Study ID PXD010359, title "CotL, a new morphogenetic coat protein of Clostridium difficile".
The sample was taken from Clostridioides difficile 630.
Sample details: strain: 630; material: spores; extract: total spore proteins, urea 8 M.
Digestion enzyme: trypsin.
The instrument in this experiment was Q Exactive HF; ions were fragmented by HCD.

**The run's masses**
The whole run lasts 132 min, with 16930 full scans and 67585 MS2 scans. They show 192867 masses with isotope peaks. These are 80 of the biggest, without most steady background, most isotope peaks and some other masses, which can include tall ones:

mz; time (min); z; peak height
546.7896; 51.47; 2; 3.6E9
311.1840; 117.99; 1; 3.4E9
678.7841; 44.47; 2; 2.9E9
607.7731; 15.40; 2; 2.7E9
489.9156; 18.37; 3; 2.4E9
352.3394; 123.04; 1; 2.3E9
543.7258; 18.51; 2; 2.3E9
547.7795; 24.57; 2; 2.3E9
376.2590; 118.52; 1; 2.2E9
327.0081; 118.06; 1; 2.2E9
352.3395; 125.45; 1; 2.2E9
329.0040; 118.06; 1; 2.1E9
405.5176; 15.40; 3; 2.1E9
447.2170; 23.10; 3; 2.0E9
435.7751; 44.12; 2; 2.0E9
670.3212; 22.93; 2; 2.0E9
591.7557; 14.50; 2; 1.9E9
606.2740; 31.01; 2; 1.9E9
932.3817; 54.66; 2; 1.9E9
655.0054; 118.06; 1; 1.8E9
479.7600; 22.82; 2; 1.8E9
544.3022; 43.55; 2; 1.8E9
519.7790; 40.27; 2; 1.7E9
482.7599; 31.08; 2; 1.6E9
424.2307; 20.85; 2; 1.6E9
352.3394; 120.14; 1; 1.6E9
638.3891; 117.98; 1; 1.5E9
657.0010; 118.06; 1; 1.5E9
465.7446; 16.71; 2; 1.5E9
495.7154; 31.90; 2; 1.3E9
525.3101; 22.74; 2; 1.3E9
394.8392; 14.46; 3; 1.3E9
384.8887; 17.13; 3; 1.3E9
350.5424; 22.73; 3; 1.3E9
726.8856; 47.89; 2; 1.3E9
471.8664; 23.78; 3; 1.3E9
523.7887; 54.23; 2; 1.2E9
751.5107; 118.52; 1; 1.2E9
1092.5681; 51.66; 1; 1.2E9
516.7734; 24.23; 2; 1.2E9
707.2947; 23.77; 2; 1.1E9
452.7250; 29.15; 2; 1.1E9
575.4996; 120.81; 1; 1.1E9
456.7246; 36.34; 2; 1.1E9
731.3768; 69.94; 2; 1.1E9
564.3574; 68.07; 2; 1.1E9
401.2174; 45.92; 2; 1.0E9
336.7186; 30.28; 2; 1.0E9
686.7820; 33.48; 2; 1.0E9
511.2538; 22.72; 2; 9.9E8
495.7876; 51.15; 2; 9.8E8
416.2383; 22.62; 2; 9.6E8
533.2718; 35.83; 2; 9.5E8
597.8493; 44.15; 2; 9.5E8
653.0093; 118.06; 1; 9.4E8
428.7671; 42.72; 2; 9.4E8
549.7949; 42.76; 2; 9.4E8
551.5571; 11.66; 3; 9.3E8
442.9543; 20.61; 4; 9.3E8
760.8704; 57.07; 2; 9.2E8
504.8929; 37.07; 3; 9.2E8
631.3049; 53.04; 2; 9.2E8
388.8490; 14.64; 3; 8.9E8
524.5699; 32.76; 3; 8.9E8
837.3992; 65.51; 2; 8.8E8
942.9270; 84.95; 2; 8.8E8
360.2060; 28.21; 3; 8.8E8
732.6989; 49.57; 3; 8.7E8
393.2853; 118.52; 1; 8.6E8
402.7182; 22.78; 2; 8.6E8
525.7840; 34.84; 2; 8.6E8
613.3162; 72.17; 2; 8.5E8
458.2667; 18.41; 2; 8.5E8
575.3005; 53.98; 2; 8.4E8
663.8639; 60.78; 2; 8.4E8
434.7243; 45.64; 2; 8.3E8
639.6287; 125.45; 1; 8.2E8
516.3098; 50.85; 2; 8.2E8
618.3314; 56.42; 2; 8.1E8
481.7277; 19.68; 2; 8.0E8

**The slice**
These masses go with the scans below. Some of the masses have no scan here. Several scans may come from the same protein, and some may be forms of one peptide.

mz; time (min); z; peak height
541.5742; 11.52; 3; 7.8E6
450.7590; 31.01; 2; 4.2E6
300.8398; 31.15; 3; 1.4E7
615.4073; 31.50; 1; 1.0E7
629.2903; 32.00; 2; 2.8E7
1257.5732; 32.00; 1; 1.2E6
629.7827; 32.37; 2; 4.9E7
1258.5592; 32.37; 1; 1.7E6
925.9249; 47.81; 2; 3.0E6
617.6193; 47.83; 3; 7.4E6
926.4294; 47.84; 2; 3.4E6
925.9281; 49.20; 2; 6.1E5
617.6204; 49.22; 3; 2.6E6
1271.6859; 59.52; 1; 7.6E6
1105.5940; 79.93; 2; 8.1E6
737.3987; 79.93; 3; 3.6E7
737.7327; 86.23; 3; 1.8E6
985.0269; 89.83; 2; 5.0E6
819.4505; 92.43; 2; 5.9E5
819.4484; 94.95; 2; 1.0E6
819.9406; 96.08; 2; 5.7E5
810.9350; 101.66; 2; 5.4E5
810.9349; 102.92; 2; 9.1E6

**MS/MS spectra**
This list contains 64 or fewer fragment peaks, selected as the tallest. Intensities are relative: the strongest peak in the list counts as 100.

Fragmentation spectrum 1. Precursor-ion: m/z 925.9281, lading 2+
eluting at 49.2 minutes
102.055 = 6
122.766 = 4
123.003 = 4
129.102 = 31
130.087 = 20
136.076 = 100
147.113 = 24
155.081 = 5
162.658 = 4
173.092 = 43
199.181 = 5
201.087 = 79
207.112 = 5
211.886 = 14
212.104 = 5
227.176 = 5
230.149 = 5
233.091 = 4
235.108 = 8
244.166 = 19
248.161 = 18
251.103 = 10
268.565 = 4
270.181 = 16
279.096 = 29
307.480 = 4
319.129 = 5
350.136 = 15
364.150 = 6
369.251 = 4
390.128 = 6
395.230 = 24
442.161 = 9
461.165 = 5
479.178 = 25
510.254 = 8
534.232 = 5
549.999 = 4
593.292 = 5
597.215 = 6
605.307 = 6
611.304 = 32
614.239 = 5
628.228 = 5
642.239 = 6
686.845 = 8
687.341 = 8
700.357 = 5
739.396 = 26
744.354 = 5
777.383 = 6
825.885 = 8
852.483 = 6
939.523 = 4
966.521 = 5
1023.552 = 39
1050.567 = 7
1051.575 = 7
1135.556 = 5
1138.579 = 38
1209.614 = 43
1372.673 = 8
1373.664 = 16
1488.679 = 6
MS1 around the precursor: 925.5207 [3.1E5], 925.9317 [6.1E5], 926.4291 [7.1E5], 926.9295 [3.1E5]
Assigned peaks: 147.113 y1 +K, 248.161 y2 +T, 395.230 y3 +F, 510.254 y4 +D, 611.304 y5 +T, 739.396 y6 +K, 852.483 y7 +I, 966.521 y8 +N, 1023.552 y9 +G, 1138.579 y10 +N(deam), 1209.614 y11 +A, 605.307 y11^2+, 1372.673 y12 +Y, 686.845 y12^2+, 744.354 y13^2+ +D, 825.885 y14^2+ +Y, 201.087 b2 +AE, 364.150 b3 +Y, 479.178 b4 +D, 642.239 b5 +Y, 129.102 y1-18, 130.087 y1-17, 230.149 y2-18, 593.292 y5-18, 461.165 b4-18, 173.092 a2, 207.112 internal YA-28, 235.108 internal YA, 251.103 internal YD-28, 279.096 internal YD, 350.136 internal DYA, 442.161 internal YDY, 102.055 E immonium, 136.076 Y immonium, 687.341 y12^2+ M+1
Top hit: AEYDYAN(deam)GNIKTDFTK 0.99

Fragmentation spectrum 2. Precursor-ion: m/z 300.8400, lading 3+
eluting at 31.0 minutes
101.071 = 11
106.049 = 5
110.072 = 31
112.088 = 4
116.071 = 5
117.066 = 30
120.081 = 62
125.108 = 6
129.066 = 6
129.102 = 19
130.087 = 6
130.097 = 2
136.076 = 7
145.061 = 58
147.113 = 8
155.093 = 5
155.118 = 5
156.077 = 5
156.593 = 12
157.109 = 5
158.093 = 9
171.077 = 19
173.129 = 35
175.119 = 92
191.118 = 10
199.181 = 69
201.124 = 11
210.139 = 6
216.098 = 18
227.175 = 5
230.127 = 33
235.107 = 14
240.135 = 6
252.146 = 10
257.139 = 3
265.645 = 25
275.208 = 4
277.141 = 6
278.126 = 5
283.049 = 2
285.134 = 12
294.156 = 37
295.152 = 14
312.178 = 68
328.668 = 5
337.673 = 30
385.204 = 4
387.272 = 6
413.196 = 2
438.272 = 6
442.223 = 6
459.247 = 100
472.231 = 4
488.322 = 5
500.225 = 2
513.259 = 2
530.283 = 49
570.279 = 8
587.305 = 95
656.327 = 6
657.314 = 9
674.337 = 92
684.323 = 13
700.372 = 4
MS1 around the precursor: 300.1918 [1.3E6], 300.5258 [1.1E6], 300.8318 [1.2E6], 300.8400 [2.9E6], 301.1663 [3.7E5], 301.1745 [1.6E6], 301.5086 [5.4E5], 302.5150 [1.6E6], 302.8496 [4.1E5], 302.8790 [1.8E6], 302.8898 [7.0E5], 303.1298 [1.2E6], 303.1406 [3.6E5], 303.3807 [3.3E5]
Assigned peaks: 175.119 y1 +R, 312.178 y2 +H, 156.593 y2^2+, 459.247 y3 +F, 230.127 y3^2+, 530.283 y4 +A, 265.645 y4^2+, 587.305 y5 +G, 294.156 y5^2+, 674.337 y6 +S, 337.673 y6^2+, 227.175 b2 +LL, 157.109 y1-18, 158.093 y1-17, 295.152 y2-17, 442.223 y3-17, 513.259 y4-17, 570.279 y5-17, 656.327 y6-18, 657.314 y6-17, 328.668 y6-18^2+, 199.181 a2, 101.071 internal GA-28, 117.066 internal SG-28, 129.066 internal GA, 145.061 internal SG, 173.129 internal LS-28, 201.124 internal LS, 216.098 internal SGA, 257.139 internal FH-28, 285.134 internal FH, 413.196 internal GAFH, 110.072 H immonium, 112.088 R-17 immonium, 120.081 F immonium
Top hit: LLSGAFHR 0.99

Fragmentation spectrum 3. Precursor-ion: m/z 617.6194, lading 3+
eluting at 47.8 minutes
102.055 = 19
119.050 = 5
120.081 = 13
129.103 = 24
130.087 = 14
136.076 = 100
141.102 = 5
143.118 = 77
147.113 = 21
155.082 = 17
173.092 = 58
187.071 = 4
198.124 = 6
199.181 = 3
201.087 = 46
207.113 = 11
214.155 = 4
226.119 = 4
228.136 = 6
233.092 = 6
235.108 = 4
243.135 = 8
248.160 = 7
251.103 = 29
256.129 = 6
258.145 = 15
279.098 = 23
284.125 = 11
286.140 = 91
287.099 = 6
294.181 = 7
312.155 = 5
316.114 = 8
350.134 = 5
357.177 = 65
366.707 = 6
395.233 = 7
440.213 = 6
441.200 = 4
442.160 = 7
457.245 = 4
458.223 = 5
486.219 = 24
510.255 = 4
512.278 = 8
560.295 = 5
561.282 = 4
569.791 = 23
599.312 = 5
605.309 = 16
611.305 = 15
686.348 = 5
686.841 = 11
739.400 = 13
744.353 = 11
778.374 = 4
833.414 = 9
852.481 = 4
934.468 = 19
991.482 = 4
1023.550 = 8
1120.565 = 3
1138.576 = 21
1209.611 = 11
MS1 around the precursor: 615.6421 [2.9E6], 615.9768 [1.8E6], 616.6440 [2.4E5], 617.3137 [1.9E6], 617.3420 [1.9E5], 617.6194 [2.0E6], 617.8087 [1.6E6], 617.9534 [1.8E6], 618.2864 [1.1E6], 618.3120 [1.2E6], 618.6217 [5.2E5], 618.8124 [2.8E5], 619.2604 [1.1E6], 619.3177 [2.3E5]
The same neutral mass as scan 1, in a different charge state. The peaks in common include that scan's y6, y7, y9, y10, y11, y11^2+, y12^2+ and y13^2+.
Assigned peaks: 147.113 y1 +K, 248.160 y2 +T, 395.233 y3 +F, 510.255 y4 +D, 611.305 y5 +T, 739.400 y6 +K, 852.481 y7 +I, 1023.550 y9 +GN, 512.278 y9^2+, 1138.576 y10 +N(deam), 569.791 y10^2+, 1209.611 y11 +A, 605.309 y11^2+, 686.841 y12^2+ +Y, 744.353 y13^2+ +D, 201.087 b2 +AE, 129.103 y1-18, 130.087 y1-17, 1120.565 y10-18, 561.282 y10-17^2+, 173.092 a2, 187.071 internal AN(deam), 207.113 internal YA-28, 228.136 internal NI, 235.108 internal YA, 251.103 internal YD-28, 279.098 internal YD, 287.099 internal N(deam)GN, 350.134 internal DYA, 442.160 internal YDY, 102.055 E immonium, 120.081 F immonium, 136.076 Y immonium
Top hit: AEYDYAN(deam)GNIKTDFTK 0.99

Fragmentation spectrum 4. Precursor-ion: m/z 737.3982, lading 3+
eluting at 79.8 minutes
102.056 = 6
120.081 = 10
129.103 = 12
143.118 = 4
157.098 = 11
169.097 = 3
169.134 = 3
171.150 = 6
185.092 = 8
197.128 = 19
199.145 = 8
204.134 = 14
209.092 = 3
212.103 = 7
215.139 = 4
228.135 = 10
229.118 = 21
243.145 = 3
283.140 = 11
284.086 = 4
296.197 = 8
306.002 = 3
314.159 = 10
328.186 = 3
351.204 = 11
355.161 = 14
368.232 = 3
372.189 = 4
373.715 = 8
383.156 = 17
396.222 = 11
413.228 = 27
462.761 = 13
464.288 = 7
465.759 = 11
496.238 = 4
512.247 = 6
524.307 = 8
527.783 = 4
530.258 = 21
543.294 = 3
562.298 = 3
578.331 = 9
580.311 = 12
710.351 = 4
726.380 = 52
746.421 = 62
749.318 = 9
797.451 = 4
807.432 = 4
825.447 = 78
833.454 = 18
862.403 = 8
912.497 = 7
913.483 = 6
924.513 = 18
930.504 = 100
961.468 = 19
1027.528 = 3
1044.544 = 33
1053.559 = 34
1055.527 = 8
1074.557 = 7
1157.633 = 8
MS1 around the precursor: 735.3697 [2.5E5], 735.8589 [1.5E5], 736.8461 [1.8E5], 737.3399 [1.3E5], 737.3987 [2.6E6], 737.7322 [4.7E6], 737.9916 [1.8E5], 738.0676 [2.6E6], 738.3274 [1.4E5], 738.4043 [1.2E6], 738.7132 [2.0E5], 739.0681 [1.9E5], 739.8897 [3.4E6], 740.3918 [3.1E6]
Assigned peaks: 204.134 y2 +GK, 351.204 y3 +F, 464.288 y4 +L, 578.331 y5 +N, 746.421 y7 +PA, 373.715 y7^2+, 833.454 y8 +S, 930.504 y9 +P, 465.759 y9^2+, 1044.544 y10 +N, 1157.633 y11 +I, 243.145 b2 +NK, 372.189 b3 +E, 530.258 b5 +SA, 314.159 b6^2+ +P, 726.380 b7 +V, 825.447 b8 +V, 413.228 b8^2+, 924.513 b9 +V, 462.761 b9^2+, 1053.559 b10 +E, 129.103 y1-18, 912.497 y9-18, 913.483 y9-17, 1027.528 y10-17, 355.161 b3-17, 512.247 b5-18, 807.432 b8-18, 797.451 a8, 157.098 internal PS-28, 169.097 internal AP, 169.134 internal PV-28, 171.150 internal VV-28, 185.092 internal PS, 197.128 internal PV, 199.145 internal VV, 212.103 internal NP, 228.135 internal IN, 229.118 internal VE, 283.140 internal PAN, 296.197 internal PVV, 328.186 internal VVE, 396.222 internal PANL, 524.307 internal PVVVE, 543.294 internal PANLF, 580.311 internal PSPANL, 102.056 E immonium, 120.081 F immonium
Top hit: NKESAPVVVEINPSPANLFGK 0.99

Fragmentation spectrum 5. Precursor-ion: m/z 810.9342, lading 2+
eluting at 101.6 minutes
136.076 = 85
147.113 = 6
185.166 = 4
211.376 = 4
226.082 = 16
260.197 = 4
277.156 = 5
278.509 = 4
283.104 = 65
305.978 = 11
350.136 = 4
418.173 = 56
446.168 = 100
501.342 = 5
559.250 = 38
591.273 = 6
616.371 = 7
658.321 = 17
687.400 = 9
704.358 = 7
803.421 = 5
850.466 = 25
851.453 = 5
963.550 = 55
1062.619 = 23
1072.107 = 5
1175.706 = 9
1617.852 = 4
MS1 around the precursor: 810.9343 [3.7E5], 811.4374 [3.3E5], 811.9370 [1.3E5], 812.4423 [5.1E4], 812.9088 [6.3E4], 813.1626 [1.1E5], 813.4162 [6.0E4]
Assigned peaks: 147.113 y1 +K, 260.197 y2 +L, 501.342 y4 +QL, 616.371 y5 +D, 687.400 y6 +A, 850.466 y7 +Y, 963.550 y8 +L, 1062.619 y9 +V, 1175.706 y10 +L, 226.082 b3 +AN(-nh3)G, 283.104 b4 +G, 446.168 b5 +Y, 559.250 b6 +L, 658.321 b7 +V, 418.173 a5, 277.156 internal YL, 350.136 internal YAD, 136.076 Y immonium
Top hit: AN(-nh3)GGYLVLYADQLLK 0.70

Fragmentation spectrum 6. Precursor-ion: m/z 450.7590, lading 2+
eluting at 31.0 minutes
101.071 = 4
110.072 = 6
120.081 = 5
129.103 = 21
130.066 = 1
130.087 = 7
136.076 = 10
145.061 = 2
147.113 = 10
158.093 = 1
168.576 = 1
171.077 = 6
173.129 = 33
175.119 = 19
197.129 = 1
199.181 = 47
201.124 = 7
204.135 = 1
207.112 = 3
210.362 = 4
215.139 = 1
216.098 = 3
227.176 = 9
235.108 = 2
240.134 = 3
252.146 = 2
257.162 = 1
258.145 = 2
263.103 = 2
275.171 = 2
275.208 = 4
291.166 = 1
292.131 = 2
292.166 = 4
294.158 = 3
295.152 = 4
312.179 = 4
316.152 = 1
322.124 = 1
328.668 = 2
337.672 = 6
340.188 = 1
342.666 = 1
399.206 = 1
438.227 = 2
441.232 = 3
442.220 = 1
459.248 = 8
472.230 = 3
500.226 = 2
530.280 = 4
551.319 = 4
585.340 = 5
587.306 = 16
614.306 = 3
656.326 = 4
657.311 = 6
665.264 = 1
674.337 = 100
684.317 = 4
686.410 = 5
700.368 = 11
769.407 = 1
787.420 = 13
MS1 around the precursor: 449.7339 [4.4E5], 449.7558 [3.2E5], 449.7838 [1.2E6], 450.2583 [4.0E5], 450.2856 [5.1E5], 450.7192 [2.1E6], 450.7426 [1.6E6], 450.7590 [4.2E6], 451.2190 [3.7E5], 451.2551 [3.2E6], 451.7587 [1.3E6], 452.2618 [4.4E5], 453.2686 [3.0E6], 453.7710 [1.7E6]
The same neutral mass as scan 2, at another charge and at about the same time. Shared peaks include scan 2's y1, y2, y3, y4, y5, y5^2+, y6 and y6^2+.
Assigned peaks: 175.119 y1 +R, 312.179 y2 +H, 459.248 y3 +F, 530.280 y4 +A, 587.306 y5 +G, 294.158 y5^2+, 674.337 y6 +S, 337.672 y6^2+, 787.420 y7 +L, 227.176 b2 +LL, 158.093 y1-17, 295.152 y2-17, 442.220 y3-17, 656.326 y6-18, 657.311 y6-17, 328.668 y6-18^2+, 769.407 y7-18, 199.181 a2, 145.061 internal SG, 173.129 internal LS-28, 201.124 internal LS, 216.098 internal SGA, 240.134 internal LSG-18, 258.145 internal LSG, 110.072 H immonium, 120.081 F immonium
Top hit: LLSGAFHR 0.90

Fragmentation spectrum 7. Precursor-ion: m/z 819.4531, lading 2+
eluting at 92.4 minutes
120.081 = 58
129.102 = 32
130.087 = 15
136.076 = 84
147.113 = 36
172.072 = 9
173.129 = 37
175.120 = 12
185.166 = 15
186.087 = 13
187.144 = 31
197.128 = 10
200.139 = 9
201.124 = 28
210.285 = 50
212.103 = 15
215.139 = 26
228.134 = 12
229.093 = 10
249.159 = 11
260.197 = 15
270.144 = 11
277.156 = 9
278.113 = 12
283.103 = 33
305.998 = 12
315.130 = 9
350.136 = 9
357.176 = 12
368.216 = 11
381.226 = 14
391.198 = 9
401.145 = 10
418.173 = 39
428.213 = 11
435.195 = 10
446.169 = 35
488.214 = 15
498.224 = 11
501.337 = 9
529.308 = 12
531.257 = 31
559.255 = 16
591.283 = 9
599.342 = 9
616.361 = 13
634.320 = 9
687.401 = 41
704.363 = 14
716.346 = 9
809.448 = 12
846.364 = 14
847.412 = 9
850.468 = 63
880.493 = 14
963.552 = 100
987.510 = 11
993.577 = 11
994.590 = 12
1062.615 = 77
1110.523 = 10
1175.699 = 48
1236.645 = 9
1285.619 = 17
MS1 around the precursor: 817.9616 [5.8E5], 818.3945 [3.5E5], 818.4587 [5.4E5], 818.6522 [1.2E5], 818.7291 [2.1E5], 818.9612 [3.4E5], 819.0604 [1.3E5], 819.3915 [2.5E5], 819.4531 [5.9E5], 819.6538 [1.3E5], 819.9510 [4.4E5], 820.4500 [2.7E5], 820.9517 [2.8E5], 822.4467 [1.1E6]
Assigned peaks: 147.113 y1 +K, 260.197 y2 +L, 501.337 y4 +QL, 616.361 y5 +D, 687.401 y6 +A, 850.468 y7 +Y, 963.552 y8 +L, 1062.615 y9 +V, 1175.699 y10 +L, 186.087 b2 +AN, 129.102 y1-18, 130.087 y1-17, 599.342 y5-17, 283.103 b4-17, 446.169 b5-17, 559.255 b6-17, 172.072 internal NG, 229.093 internal NGG, 249.159 internal YL-28, 277.156 internal YL, 278.113 internal GGY, 315.130 internal ADQ, 350.136 internal YAD, 357.176 internal DQL, 391.198 internal GGYL, 428.213 internal ADQL, 136.076 Y immonium
Top hit: ANGGYLVLYADQLLK 0.90

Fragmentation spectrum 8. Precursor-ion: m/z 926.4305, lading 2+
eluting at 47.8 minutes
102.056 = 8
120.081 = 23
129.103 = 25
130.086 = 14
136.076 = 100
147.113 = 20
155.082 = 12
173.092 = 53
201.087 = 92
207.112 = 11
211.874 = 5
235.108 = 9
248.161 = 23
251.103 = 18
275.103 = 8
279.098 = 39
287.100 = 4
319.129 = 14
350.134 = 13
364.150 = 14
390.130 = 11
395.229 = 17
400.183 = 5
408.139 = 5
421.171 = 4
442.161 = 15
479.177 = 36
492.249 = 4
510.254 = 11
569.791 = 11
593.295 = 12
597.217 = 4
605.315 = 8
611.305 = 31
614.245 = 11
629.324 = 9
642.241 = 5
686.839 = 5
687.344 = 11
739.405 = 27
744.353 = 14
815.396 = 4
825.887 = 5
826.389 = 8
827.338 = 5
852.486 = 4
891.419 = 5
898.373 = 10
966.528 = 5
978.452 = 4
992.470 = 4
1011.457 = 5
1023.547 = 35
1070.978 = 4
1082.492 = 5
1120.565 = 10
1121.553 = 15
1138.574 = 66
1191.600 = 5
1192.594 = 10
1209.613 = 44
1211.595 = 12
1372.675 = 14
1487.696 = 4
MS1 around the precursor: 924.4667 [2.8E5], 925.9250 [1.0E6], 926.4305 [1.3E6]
Assigned peaks: 147.113 y1 +K, 248.161 y2 +T, 395.229 y3 +F, 510.254 y4 +D, 611.305 y5 +T, 739.405 y6 +K, 852.486 y7 +I, 966.528 y8 +N, 1023.547 y9 +G, 1138.574 y10 +N(deam), 569.791 y10^2+, 1209.613 y11 +A, 605.315 y11^2+, 1372.675 y12 +Y, 686.839 y12^2+, 1487.696 y13 +D, 744.353 y13^2+, 825.887 y14^2+ +Y, 201.087 b2 +AE, 364.150 b3 +Y, 479.177 b4 +D, 642.241 b5 +Y, 129.103 y1-18, 130.086 y1-17, 492.249 y4-18, 593.295 y5-18, 1120.565 y10-18, 1121.553 y10-17, 1191.600 y11-18, 1192.594 y11-17, 173.092 a2, 614.245 a5, 207.112 internal YA-28, 235.108 internal YA, 251.103 internal YD-28, 279.098 internal YD, 287.100 internal N(deam)GN, 350.134 internal DYA, 390.130 internal EYD-18, 400.183 internal N(deam)GNI, 408.139 internal EYD, 442.161 internal YDY, 102.056 E immonium, 120.081 F immonium, 136.076 Y immonium, 687.344 y12^2+ M+1, 826.389 y14^2+ M+1
Top hit: AEYDYAN(deam)GNIKTDFTK via the M+1 peak 0.90

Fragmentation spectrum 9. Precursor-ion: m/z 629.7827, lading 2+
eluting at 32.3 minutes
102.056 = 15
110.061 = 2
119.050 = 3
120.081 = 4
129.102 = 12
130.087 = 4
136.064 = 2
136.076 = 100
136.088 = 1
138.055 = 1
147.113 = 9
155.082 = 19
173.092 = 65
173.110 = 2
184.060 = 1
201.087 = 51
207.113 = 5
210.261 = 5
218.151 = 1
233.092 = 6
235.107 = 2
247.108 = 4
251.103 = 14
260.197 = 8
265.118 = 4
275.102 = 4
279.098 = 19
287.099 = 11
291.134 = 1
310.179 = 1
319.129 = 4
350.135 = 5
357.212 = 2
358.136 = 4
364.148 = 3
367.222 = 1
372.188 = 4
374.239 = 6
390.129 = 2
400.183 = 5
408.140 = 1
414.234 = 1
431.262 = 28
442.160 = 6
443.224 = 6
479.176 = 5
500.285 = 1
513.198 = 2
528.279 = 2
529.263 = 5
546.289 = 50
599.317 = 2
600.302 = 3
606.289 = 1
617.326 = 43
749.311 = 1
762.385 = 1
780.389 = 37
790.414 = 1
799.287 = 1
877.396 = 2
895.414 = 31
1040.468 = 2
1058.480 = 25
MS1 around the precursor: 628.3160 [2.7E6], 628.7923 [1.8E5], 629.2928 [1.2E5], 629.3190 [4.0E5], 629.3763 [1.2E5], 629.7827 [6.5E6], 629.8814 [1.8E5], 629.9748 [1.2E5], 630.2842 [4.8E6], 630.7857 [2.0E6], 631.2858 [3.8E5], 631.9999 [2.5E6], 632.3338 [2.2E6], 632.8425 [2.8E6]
Relative to scan 3, this peptide measures about 592.29 Da lighter. Shared peaks include scan 3's b2 and y1. Moved by the same mass: scan 3's y7 to 260.197 (y2 here), y9 to 431.262 (y4 here), y10 to 546.289 (y5 here), y11 to 617.326 (y6 here).
Assigned peaks: 147.113 y1 +K, 260.197 y2 +I, 374.239 y3 +N, 431.262 y4 +G, 546.289 y5 +N(deam), 617.326 y6 +A, 780.389 y7 +Y, 895.414 y8 +D, 1058.480 y9 +Y, 201.087 b2 +AE, 364.148 b3 +Y, 479.176 b4 +D, 129.102 y1-18, 130.087 y1-17, 357.212 y3-17, 414.234 y4-17, 529.263 y5-17, 600.302 y6-17, 1040.468 y9-18, 173.092 a2, 207.113 internal YA-28, 235.107 internal YA, 251.103 internal YD-28, 279.098 internal YD, 287.099 internal N(deam)GN, 350.135 internal DYA, 358.136 internal AN(deam)GN, 390.129 internal EYD-18, 400.183 internal N(deam)GNI, 408.140 internal EYD, 442.160 internal YDY, 513.198 internal YDYA, 102.056 E immonium, 136.076 Y immonium
Top hit: AEYDYAN(deam)GNIK 0.99

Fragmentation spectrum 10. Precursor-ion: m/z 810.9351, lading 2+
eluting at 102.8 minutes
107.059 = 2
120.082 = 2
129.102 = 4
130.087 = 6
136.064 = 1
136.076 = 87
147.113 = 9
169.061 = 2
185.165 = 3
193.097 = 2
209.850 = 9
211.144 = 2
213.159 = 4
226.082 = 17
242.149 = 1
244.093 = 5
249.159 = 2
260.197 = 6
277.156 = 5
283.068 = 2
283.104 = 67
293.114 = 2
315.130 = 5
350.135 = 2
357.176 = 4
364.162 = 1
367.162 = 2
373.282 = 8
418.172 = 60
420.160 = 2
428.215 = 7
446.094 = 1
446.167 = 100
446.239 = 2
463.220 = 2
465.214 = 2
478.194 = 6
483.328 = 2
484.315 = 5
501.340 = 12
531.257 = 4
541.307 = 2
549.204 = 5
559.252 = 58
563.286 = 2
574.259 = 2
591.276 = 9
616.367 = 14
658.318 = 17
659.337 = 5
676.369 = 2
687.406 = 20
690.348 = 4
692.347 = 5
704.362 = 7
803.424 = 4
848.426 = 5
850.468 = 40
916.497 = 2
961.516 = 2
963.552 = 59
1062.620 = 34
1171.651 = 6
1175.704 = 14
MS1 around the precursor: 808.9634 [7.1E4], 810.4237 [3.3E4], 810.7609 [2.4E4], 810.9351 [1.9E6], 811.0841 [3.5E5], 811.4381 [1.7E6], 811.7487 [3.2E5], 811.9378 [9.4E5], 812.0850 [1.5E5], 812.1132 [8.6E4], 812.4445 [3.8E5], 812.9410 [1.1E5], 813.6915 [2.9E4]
Compared with scan 7, this peptide measures about 17.04 Da lighter. The peaks in common include scan 7's y2, y4, y5, y6, y7, y8, y9 and y10.
Assigned peaks: 147.113 y1 +K, 260.197 y2 +L, 373.282 y3 +L, 501.340 y4 +Q, 616.367 y5 +D, 687.406 y6 +A, 850.468 y7 +Y, 963.552 y8 +L, 1062.620 y9 +V, 1175.704 y10 +L, 169.061 b2 +AN(-nh3), 226.082 b3 +G, 283.104 b4 +G, 446.167 b5 +Y, 559.252 b6 +L, 658.318 b7 +V, 129.102 y1-18, 130.087 y1-17, 483.328 y4-18, 484.315 y4-17, 418.172 a5, 531.257 a6, 185.165 internal LV-28, 213.159 internal LV, 242.149 internal QL, 244.093 internal DQ, 249.159 internal YL-28, 277.156 internal YL, 315.130 internal ADQ, 350.135 internal YAD, 357.176 internal DQL, 428.215 internal ADQL, 463.220 internal LYAD, 478.194 internal YADQ, 136.076 Y immonium
Top hit: AN(-nh3)GGYLVLYADQLLK 0.70

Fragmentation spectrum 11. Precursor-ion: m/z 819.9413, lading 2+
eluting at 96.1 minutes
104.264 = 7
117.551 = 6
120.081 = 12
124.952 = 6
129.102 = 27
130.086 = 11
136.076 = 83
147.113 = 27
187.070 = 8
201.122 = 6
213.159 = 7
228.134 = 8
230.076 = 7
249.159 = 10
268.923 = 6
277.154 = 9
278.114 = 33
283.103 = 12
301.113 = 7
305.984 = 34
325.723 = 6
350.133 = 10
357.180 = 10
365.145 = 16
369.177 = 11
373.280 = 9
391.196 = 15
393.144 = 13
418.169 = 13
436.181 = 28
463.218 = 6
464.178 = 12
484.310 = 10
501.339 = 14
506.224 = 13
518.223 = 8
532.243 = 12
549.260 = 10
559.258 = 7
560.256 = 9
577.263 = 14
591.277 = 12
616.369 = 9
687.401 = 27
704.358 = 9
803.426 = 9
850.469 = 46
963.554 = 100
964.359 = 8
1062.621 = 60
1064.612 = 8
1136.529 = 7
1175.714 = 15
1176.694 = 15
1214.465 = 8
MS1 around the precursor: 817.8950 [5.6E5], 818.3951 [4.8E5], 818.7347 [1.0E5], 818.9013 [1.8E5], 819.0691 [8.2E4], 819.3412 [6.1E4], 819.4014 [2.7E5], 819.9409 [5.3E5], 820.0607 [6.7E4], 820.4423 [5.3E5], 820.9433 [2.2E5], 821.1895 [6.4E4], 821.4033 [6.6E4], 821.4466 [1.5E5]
Relative to scan 7, this peptide measures about 0.98 Da heavier. Shared peaks include scan 7's y1, y4, y5, y6, y7, y8, y9 and y10. Moved by the same mass: scan 7's b2 to 187.070.
Assigned peaks: 147.113 y1 +K, 373.280 y3 +LL, 501.339 y4 +Q, 616.369 y5 +D, 687.401 y6 +A, 850.469 y7 +Y, 963.554 y8 +L, 1062.621 y9 +V, 1175.714 y10 +L, 187.070 b2 +AN(deam), 301.113 b4 +GG, 464.178 b5 +Y, 577.263 b6 +L, 129.102 y1-18, 130.086 y1-17, 484.310 y4-17, 283.103 b4-18, 559.258 b6-18, 436.181 a5, 213.159 internal LV, 230.076 internal N(deam)GG, 249.159 internal YL-28, 277.154 internal YL, 278.114 internal GGY, 350.133 internal YAD, 391.196 internal GGYL, 393.144 internal N(deam)GGY, 463.218 internal LYAD, 136.076 Y immonium
Top hit: AN(deam)GGYLVLYADQLLK 0.98

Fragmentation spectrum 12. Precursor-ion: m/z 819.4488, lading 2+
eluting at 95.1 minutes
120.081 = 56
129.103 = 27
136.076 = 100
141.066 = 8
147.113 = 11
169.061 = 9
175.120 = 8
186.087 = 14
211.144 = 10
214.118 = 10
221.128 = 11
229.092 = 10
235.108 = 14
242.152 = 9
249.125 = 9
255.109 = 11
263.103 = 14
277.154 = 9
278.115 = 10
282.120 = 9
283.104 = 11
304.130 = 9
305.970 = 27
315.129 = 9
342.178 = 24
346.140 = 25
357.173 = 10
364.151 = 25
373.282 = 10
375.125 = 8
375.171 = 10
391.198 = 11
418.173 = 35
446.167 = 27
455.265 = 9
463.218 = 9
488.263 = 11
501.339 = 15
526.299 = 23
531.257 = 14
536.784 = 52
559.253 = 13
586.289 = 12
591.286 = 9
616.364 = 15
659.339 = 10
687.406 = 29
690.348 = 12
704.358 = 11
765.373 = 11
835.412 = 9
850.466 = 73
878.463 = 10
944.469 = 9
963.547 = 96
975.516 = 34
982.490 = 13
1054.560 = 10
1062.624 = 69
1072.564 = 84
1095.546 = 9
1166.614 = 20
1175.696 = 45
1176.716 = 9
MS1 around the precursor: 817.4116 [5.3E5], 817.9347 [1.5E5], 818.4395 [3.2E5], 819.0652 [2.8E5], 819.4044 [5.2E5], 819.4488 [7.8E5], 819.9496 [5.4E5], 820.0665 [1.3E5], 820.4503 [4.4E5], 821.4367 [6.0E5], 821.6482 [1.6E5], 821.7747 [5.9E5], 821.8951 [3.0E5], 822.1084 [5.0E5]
Same precursor as scan 7, but 3 min later. The peaks in common include scan 7's y1, y4, y5, y6, y7, y8, y9 and y10.
Assigned peaks: 147.113 y1 +K, 373.282 y3 +LL, 501.339 y4 +Q, 616.364 y5 +D, 687.406 y6 +A, 850.466 y7 +Y, 963.547 y8 +L, 1062.624 y9 +V, 1175.696 y10 +L, 186.087 b2 +AN, 129.103 y1-18, 169.061 b2-17, 282.120 b4-18, 283.104 b4-17, 446.167 b5-17, 559.253 b6-17, 229.092 internal NGG, 235.108 internal YA, 277.154 internal YL, 278.115 internal GGY, 315.129 internal ADQ, 357.173 internal DQL, 391.198 internal GGYL, 463.218 internal LYAD, 136.076 Y immonium
Top hit: ANGGYLVLYADQLLK 0.98

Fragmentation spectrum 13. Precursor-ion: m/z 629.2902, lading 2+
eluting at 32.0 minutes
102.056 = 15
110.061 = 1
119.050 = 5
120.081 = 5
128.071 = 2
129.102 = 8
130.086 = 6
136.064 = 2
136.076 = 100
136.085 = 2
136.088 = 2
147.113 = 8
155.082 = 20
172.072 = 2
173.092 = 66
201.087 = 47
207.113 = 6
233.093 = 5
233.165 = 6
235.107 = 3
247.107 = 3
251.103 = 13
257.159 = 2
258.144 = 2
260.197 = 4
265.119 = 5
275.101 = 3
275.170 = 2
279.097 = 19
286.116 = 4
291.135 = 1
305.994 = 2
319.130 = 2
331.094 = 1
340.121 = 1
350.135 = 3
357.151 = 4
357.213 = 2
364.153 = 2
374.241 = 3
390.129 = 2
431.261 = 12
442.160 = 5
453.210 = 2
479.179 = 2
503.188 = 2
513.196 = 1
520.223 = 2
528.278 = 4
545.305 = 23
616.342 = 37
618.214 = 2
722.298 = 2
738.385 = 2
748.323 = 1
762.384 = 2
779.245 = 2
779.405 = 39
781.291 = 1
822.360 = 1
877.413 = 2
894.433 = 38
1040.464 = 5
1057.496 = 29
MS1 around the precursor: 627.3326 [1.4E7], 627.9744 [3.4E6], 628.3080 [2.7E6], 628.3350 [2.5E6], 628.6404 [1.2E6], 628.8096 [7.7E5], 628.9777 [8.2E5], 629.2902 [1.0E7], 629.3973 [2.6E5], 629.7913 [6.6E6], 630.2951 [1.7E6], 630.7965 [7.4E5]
Relative to scan 9, the neutral mass is about 0.98 Da lighter. The peaks in common include scan 9's b2, b3, b4, y1, y2, y3 and y4. Moved by the same mass: scan 9's y5 to 545.305, y6 to 616.342, y7 to 779.405, y8 to 894.433, y9 to 1057.496.
Assigned peaks: 147.113 y1 +K, 260.197 y2 +I, 374.241 y3 +N, 431.261 y4 +G, 545.305 y5 +N, 616.342 y6 +A, 779.405 y7 +Y, 894.433 y8 +D, 1057.496 y9 +Y, 201.087 b2 +AE, 364.153 b3 +Y, 479.179 b4 +D, 129.102 y1-18, 130.086 y1-17, 357.213 y3-17, 528.278 y5-17, 762.384 y7-17, 877.413 y8-17, 1040.464 y9-17, 173.092 a2, 172.072 internal NG, 207.113 internal YA-28, 235.107 internal YA, 251.103 internal YD-28, 279.097 internal YD, 286.116 internal NGN, 350.135 internal DYA, 357.151 internal ANGN, 442.160 internal YDY, 513.196 internal YDYA, 102.056 E immonium, 136.076 Y immonium
Top hit: AEYDYANGNIK 0.99

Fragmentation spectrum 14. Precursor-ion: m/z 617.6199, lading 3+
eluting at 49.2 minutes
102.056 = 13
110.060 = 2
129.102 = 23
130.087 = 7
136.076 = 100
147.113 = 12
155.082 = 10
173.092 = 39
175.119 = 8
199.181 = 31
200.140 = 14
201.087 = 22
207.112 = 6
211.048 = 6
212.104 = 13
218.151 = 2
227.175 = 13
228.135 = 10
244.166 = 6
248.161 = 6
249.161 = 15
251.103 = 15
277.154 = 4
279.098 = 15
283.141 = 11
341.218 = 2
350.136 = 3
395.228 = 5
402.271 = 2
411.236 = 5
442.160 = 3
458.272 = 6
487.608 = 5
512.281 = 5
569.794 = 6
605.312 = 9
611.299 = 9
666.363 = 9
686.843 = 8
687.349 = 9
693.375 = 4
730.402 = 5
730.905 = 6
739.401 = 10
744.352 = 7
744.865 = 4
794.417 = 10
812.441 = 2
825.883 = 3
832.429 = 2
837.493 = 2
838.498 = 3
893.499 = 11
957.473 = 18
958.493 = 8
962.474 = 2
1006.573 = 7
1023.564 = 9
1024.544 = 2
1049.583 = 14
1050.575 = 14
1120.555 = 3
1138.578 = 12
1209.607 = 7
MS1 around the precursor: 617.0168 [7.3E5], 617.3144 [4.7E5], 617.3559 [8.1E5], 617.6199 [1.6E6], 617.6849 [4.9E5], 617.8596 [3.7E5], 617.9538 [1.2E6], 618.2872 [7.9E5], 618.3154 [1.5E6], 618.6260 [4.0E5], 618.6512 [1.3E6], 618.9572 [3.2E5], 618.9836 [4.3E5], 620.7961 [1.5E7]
The same precursor as scan 3. Recurring here: that scan's y9, y9^2+, y10, y10^2+, y11, y11^2+, y12^2+ and y13^2+.
Assigned peaks: 147.113 y1 +K, 248.161 y2 +T, 395.228 y3 +F, 611.299 y5 +TD, 739.401 y6 +K, 1023.564 y9 +GNI, 512.281 y9^2+, 1138.578 y10 +N(deam), 569.794 y10^2+, 1209.607 y11 +A, 605.312 y11^2+, 686.843 y12^2+ +Y, 744.352 y13^2+ +D, 825.883 y14^2+ +Y, 201.087 b2 +AE, 129.102 y1-18, 130.087 y1-17, 1120.555 y10-18, 173.092 a2, 200.140 internal NI-28, 228.135 internal NI, 251.103 internal YD-28, 279.098 internal YD, 350.136 internal DYA, 442.160 internal YDY, 102.056 E immonium, 136.076 Y immonium, 687.349 y12^2+ M+1
Top hit: AEYDYAN(deam)GNIKTDFTK 0.98

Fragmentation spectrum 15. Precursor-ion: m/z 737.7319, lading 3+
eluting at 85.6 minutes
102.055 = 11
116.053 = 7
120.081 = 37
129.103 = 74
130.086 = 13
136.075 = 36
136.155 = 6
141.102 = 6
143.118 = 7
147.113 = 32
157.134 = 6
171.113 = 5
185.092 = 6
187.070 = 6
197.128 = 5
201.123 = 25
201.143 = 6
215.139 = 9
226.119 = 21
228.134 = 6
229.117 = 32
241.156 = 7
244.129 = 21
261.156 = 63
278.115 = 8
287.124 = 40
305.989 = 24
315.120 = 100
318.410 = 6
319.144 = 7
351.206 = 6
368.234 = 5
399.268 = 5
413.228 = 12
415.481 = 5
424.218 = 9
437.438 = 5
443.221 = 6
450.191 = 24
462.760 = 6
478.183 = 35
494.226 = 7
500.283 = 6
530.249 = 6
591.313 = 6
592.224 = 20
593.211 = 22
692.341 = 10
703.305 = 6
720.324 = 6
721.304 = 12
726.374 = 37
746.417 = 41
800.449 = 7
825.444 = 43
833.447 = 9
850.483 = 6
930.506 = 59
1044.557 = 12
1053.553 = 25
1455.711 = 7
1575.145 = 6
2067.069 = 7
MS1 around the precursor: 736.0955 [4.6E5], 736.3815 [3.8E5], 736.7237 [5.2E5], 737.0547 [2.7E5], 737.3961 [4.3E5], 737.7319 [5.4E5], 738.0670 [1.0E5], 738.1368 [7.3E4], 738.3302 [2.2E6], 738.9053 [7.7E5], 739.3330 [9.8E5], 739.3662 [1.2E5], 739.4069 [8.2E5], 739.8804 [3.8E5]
Assigned peaks: 147.113 y1 +K, 351.206 y3 +FG, 746.417 y7, 833.447 y8 +S, 930.506 y9 +P, 1044.557 y10 +N, 530.249 b5, 726.374 b7 +PV, 825.444 b8 +V, 413.228 b8^2+, 462.760 b9^2+ +V, 1053.553 b10 +E, 129.103 y1-18, 130.086 y1-17, 226.119 b2-17, 102.055 E immonium, 120.081 F immonium
Top hit: NKESAPVVVEINPSPANLFGK via the M+1 peak 0.99

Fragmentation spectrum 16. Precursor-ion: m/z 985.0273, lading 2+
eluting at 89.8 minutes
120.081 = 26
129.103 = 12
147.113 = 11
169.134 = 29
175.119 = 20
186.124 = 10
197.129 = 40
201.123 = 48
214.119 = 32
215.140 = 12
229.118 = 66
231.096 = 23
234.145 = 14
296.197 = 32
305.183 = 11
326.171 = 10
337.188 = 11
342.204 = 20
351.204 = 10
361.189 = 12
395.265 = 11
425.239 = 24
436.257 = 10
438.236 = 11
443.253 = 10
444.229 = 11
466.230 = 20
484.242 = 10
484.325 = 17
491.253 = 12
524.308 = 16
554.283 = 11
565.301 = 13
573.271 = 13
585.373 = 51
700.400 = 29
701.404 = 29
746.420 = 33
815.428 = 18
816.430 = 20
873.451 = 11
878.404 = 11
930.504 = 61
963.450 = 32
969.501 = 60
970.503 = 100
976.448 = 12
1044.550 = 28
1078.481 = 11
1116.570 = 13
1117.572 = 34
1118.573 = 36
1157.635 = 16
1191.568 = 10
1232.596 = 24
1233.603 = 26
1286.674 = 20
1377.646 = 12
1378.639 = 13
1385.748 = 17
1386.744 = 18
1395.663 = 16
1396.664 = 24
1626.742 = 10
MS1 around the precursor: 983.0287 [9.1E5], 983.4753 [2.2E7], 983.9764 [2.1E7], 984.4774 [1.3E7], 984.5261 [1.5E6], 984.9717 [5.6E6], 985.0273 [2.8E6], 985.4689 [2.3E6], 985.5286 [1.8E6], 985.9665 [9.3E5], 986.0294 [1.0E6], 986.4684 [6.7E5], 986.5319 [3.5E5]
Assigned peaks: 147.113 y1 +K, 351.204 y3 +FG, 746.420 y7, 930.504 y9 +PS, 1044.550 y10 +N, 1157.635 y11 +I, 1286.674 y12 +E, 1385.748 y13 +V, 484.242 b5, 129.103 y1-18, 186.124 y2-18, 816.430 y8-17, 466.230 b5-18, 565.301 b6-18, 1118.573 b11-17, 296.197 internal PVV, 342.204 internal VEI, 395.265 internal PVVV, 524.308 internal PVVVE, 120.081 F immonium, 1386.744 y13 M+1
Top hit: ESAPVVVEINPSPANLFGK via the M+1 peak 0.99

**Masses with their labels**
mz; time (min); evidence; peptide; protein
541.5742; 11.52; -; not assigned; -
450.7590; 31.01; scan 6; LLSGAFHR; endopeptidase La (Q189A7)
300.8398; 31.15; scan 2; LLSGAFHR; endopeptidase La (Q189A7)
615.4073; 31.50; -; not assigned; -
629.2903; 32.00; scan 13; AEYDYANGNIK; endopeptidase La (Q189A7)
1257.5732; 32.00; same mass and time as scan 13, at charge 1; AEYDYANGNIK; endopeptidase La (Q189A7)
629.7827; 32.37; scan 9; AEYDYAN(deam)GNIK; endopeptidase La (Q189A7)
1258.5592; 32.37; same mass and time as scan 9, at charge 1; AEYDYAN(deam)GNIK; endopeptidase La (Q189A7)
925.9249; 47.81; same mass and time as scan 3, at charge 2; AEYDYAN(deam)GNIKTDFTK; endopeptidase La (Q189A7)
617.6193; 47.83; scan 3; AEYDYAN(deam)GNIKTDFTK; endopeptidase La (Q189A7)
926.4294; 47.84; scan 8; AEYDYAN(deam)GNIKTDFTK via the M+1 peak; endopeptidase La (Q189A7)
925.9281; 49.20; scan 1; AEYDYAN(deam)GNIKTDFTK; endopeptidase La (Q189A7)
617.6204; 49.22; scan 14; AEYDYAN(deam)GNIKTDFTK; endopeptidase La (Q189A7)
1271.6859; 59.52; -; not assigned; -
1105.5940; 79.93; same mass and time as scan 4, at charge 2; NKESAPVVVEINPSPANLFGK; endopeptidase La (Q189A7)
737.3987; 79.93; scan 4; NKESAPVVVEINPSPANLFGK; endopeptidase La (Q189A7)
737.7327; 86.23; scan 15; NKESAPVVVEINPSPANLFGK via the M+1 peak; endopeptidase La (Q189A7)
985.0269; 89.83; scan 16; ESAPVVVEINPSPANLFGK via the M+1 peak; endopeptidase La (Q189A7)
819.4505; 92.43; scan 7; ANGGYLVLYADQLLK; endopeptidase La (Q189A7)
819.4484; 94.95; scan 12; ANGGYLVLYADQLLK; endopeptidase La (Q189A7)
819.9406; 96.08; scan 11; AN(deam)GGYLVLYADQLLK; endopeptidase La (Q189A7)
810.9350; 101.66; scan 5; AN(-nh3)GGYLVLYADQLLK (uncertain); endopeptidase La (Q189A7), if the peptide is right
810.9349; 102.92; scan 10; AN(-nh3)GGYLVLYADQLLK (uncertain); endopeptidase La (Q189A7), if the peptide is right

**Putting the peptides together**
- Scans 1, 2, 3, 4, 6, 7, 8, 9, 11, 12, 13, 14, 15 and 16: 6 peptides of endopeptidase La (CD630_05640, Q189A7). These scans cover residues 285-344 of its 745 residues. Scans 5 and 10 may belong here too.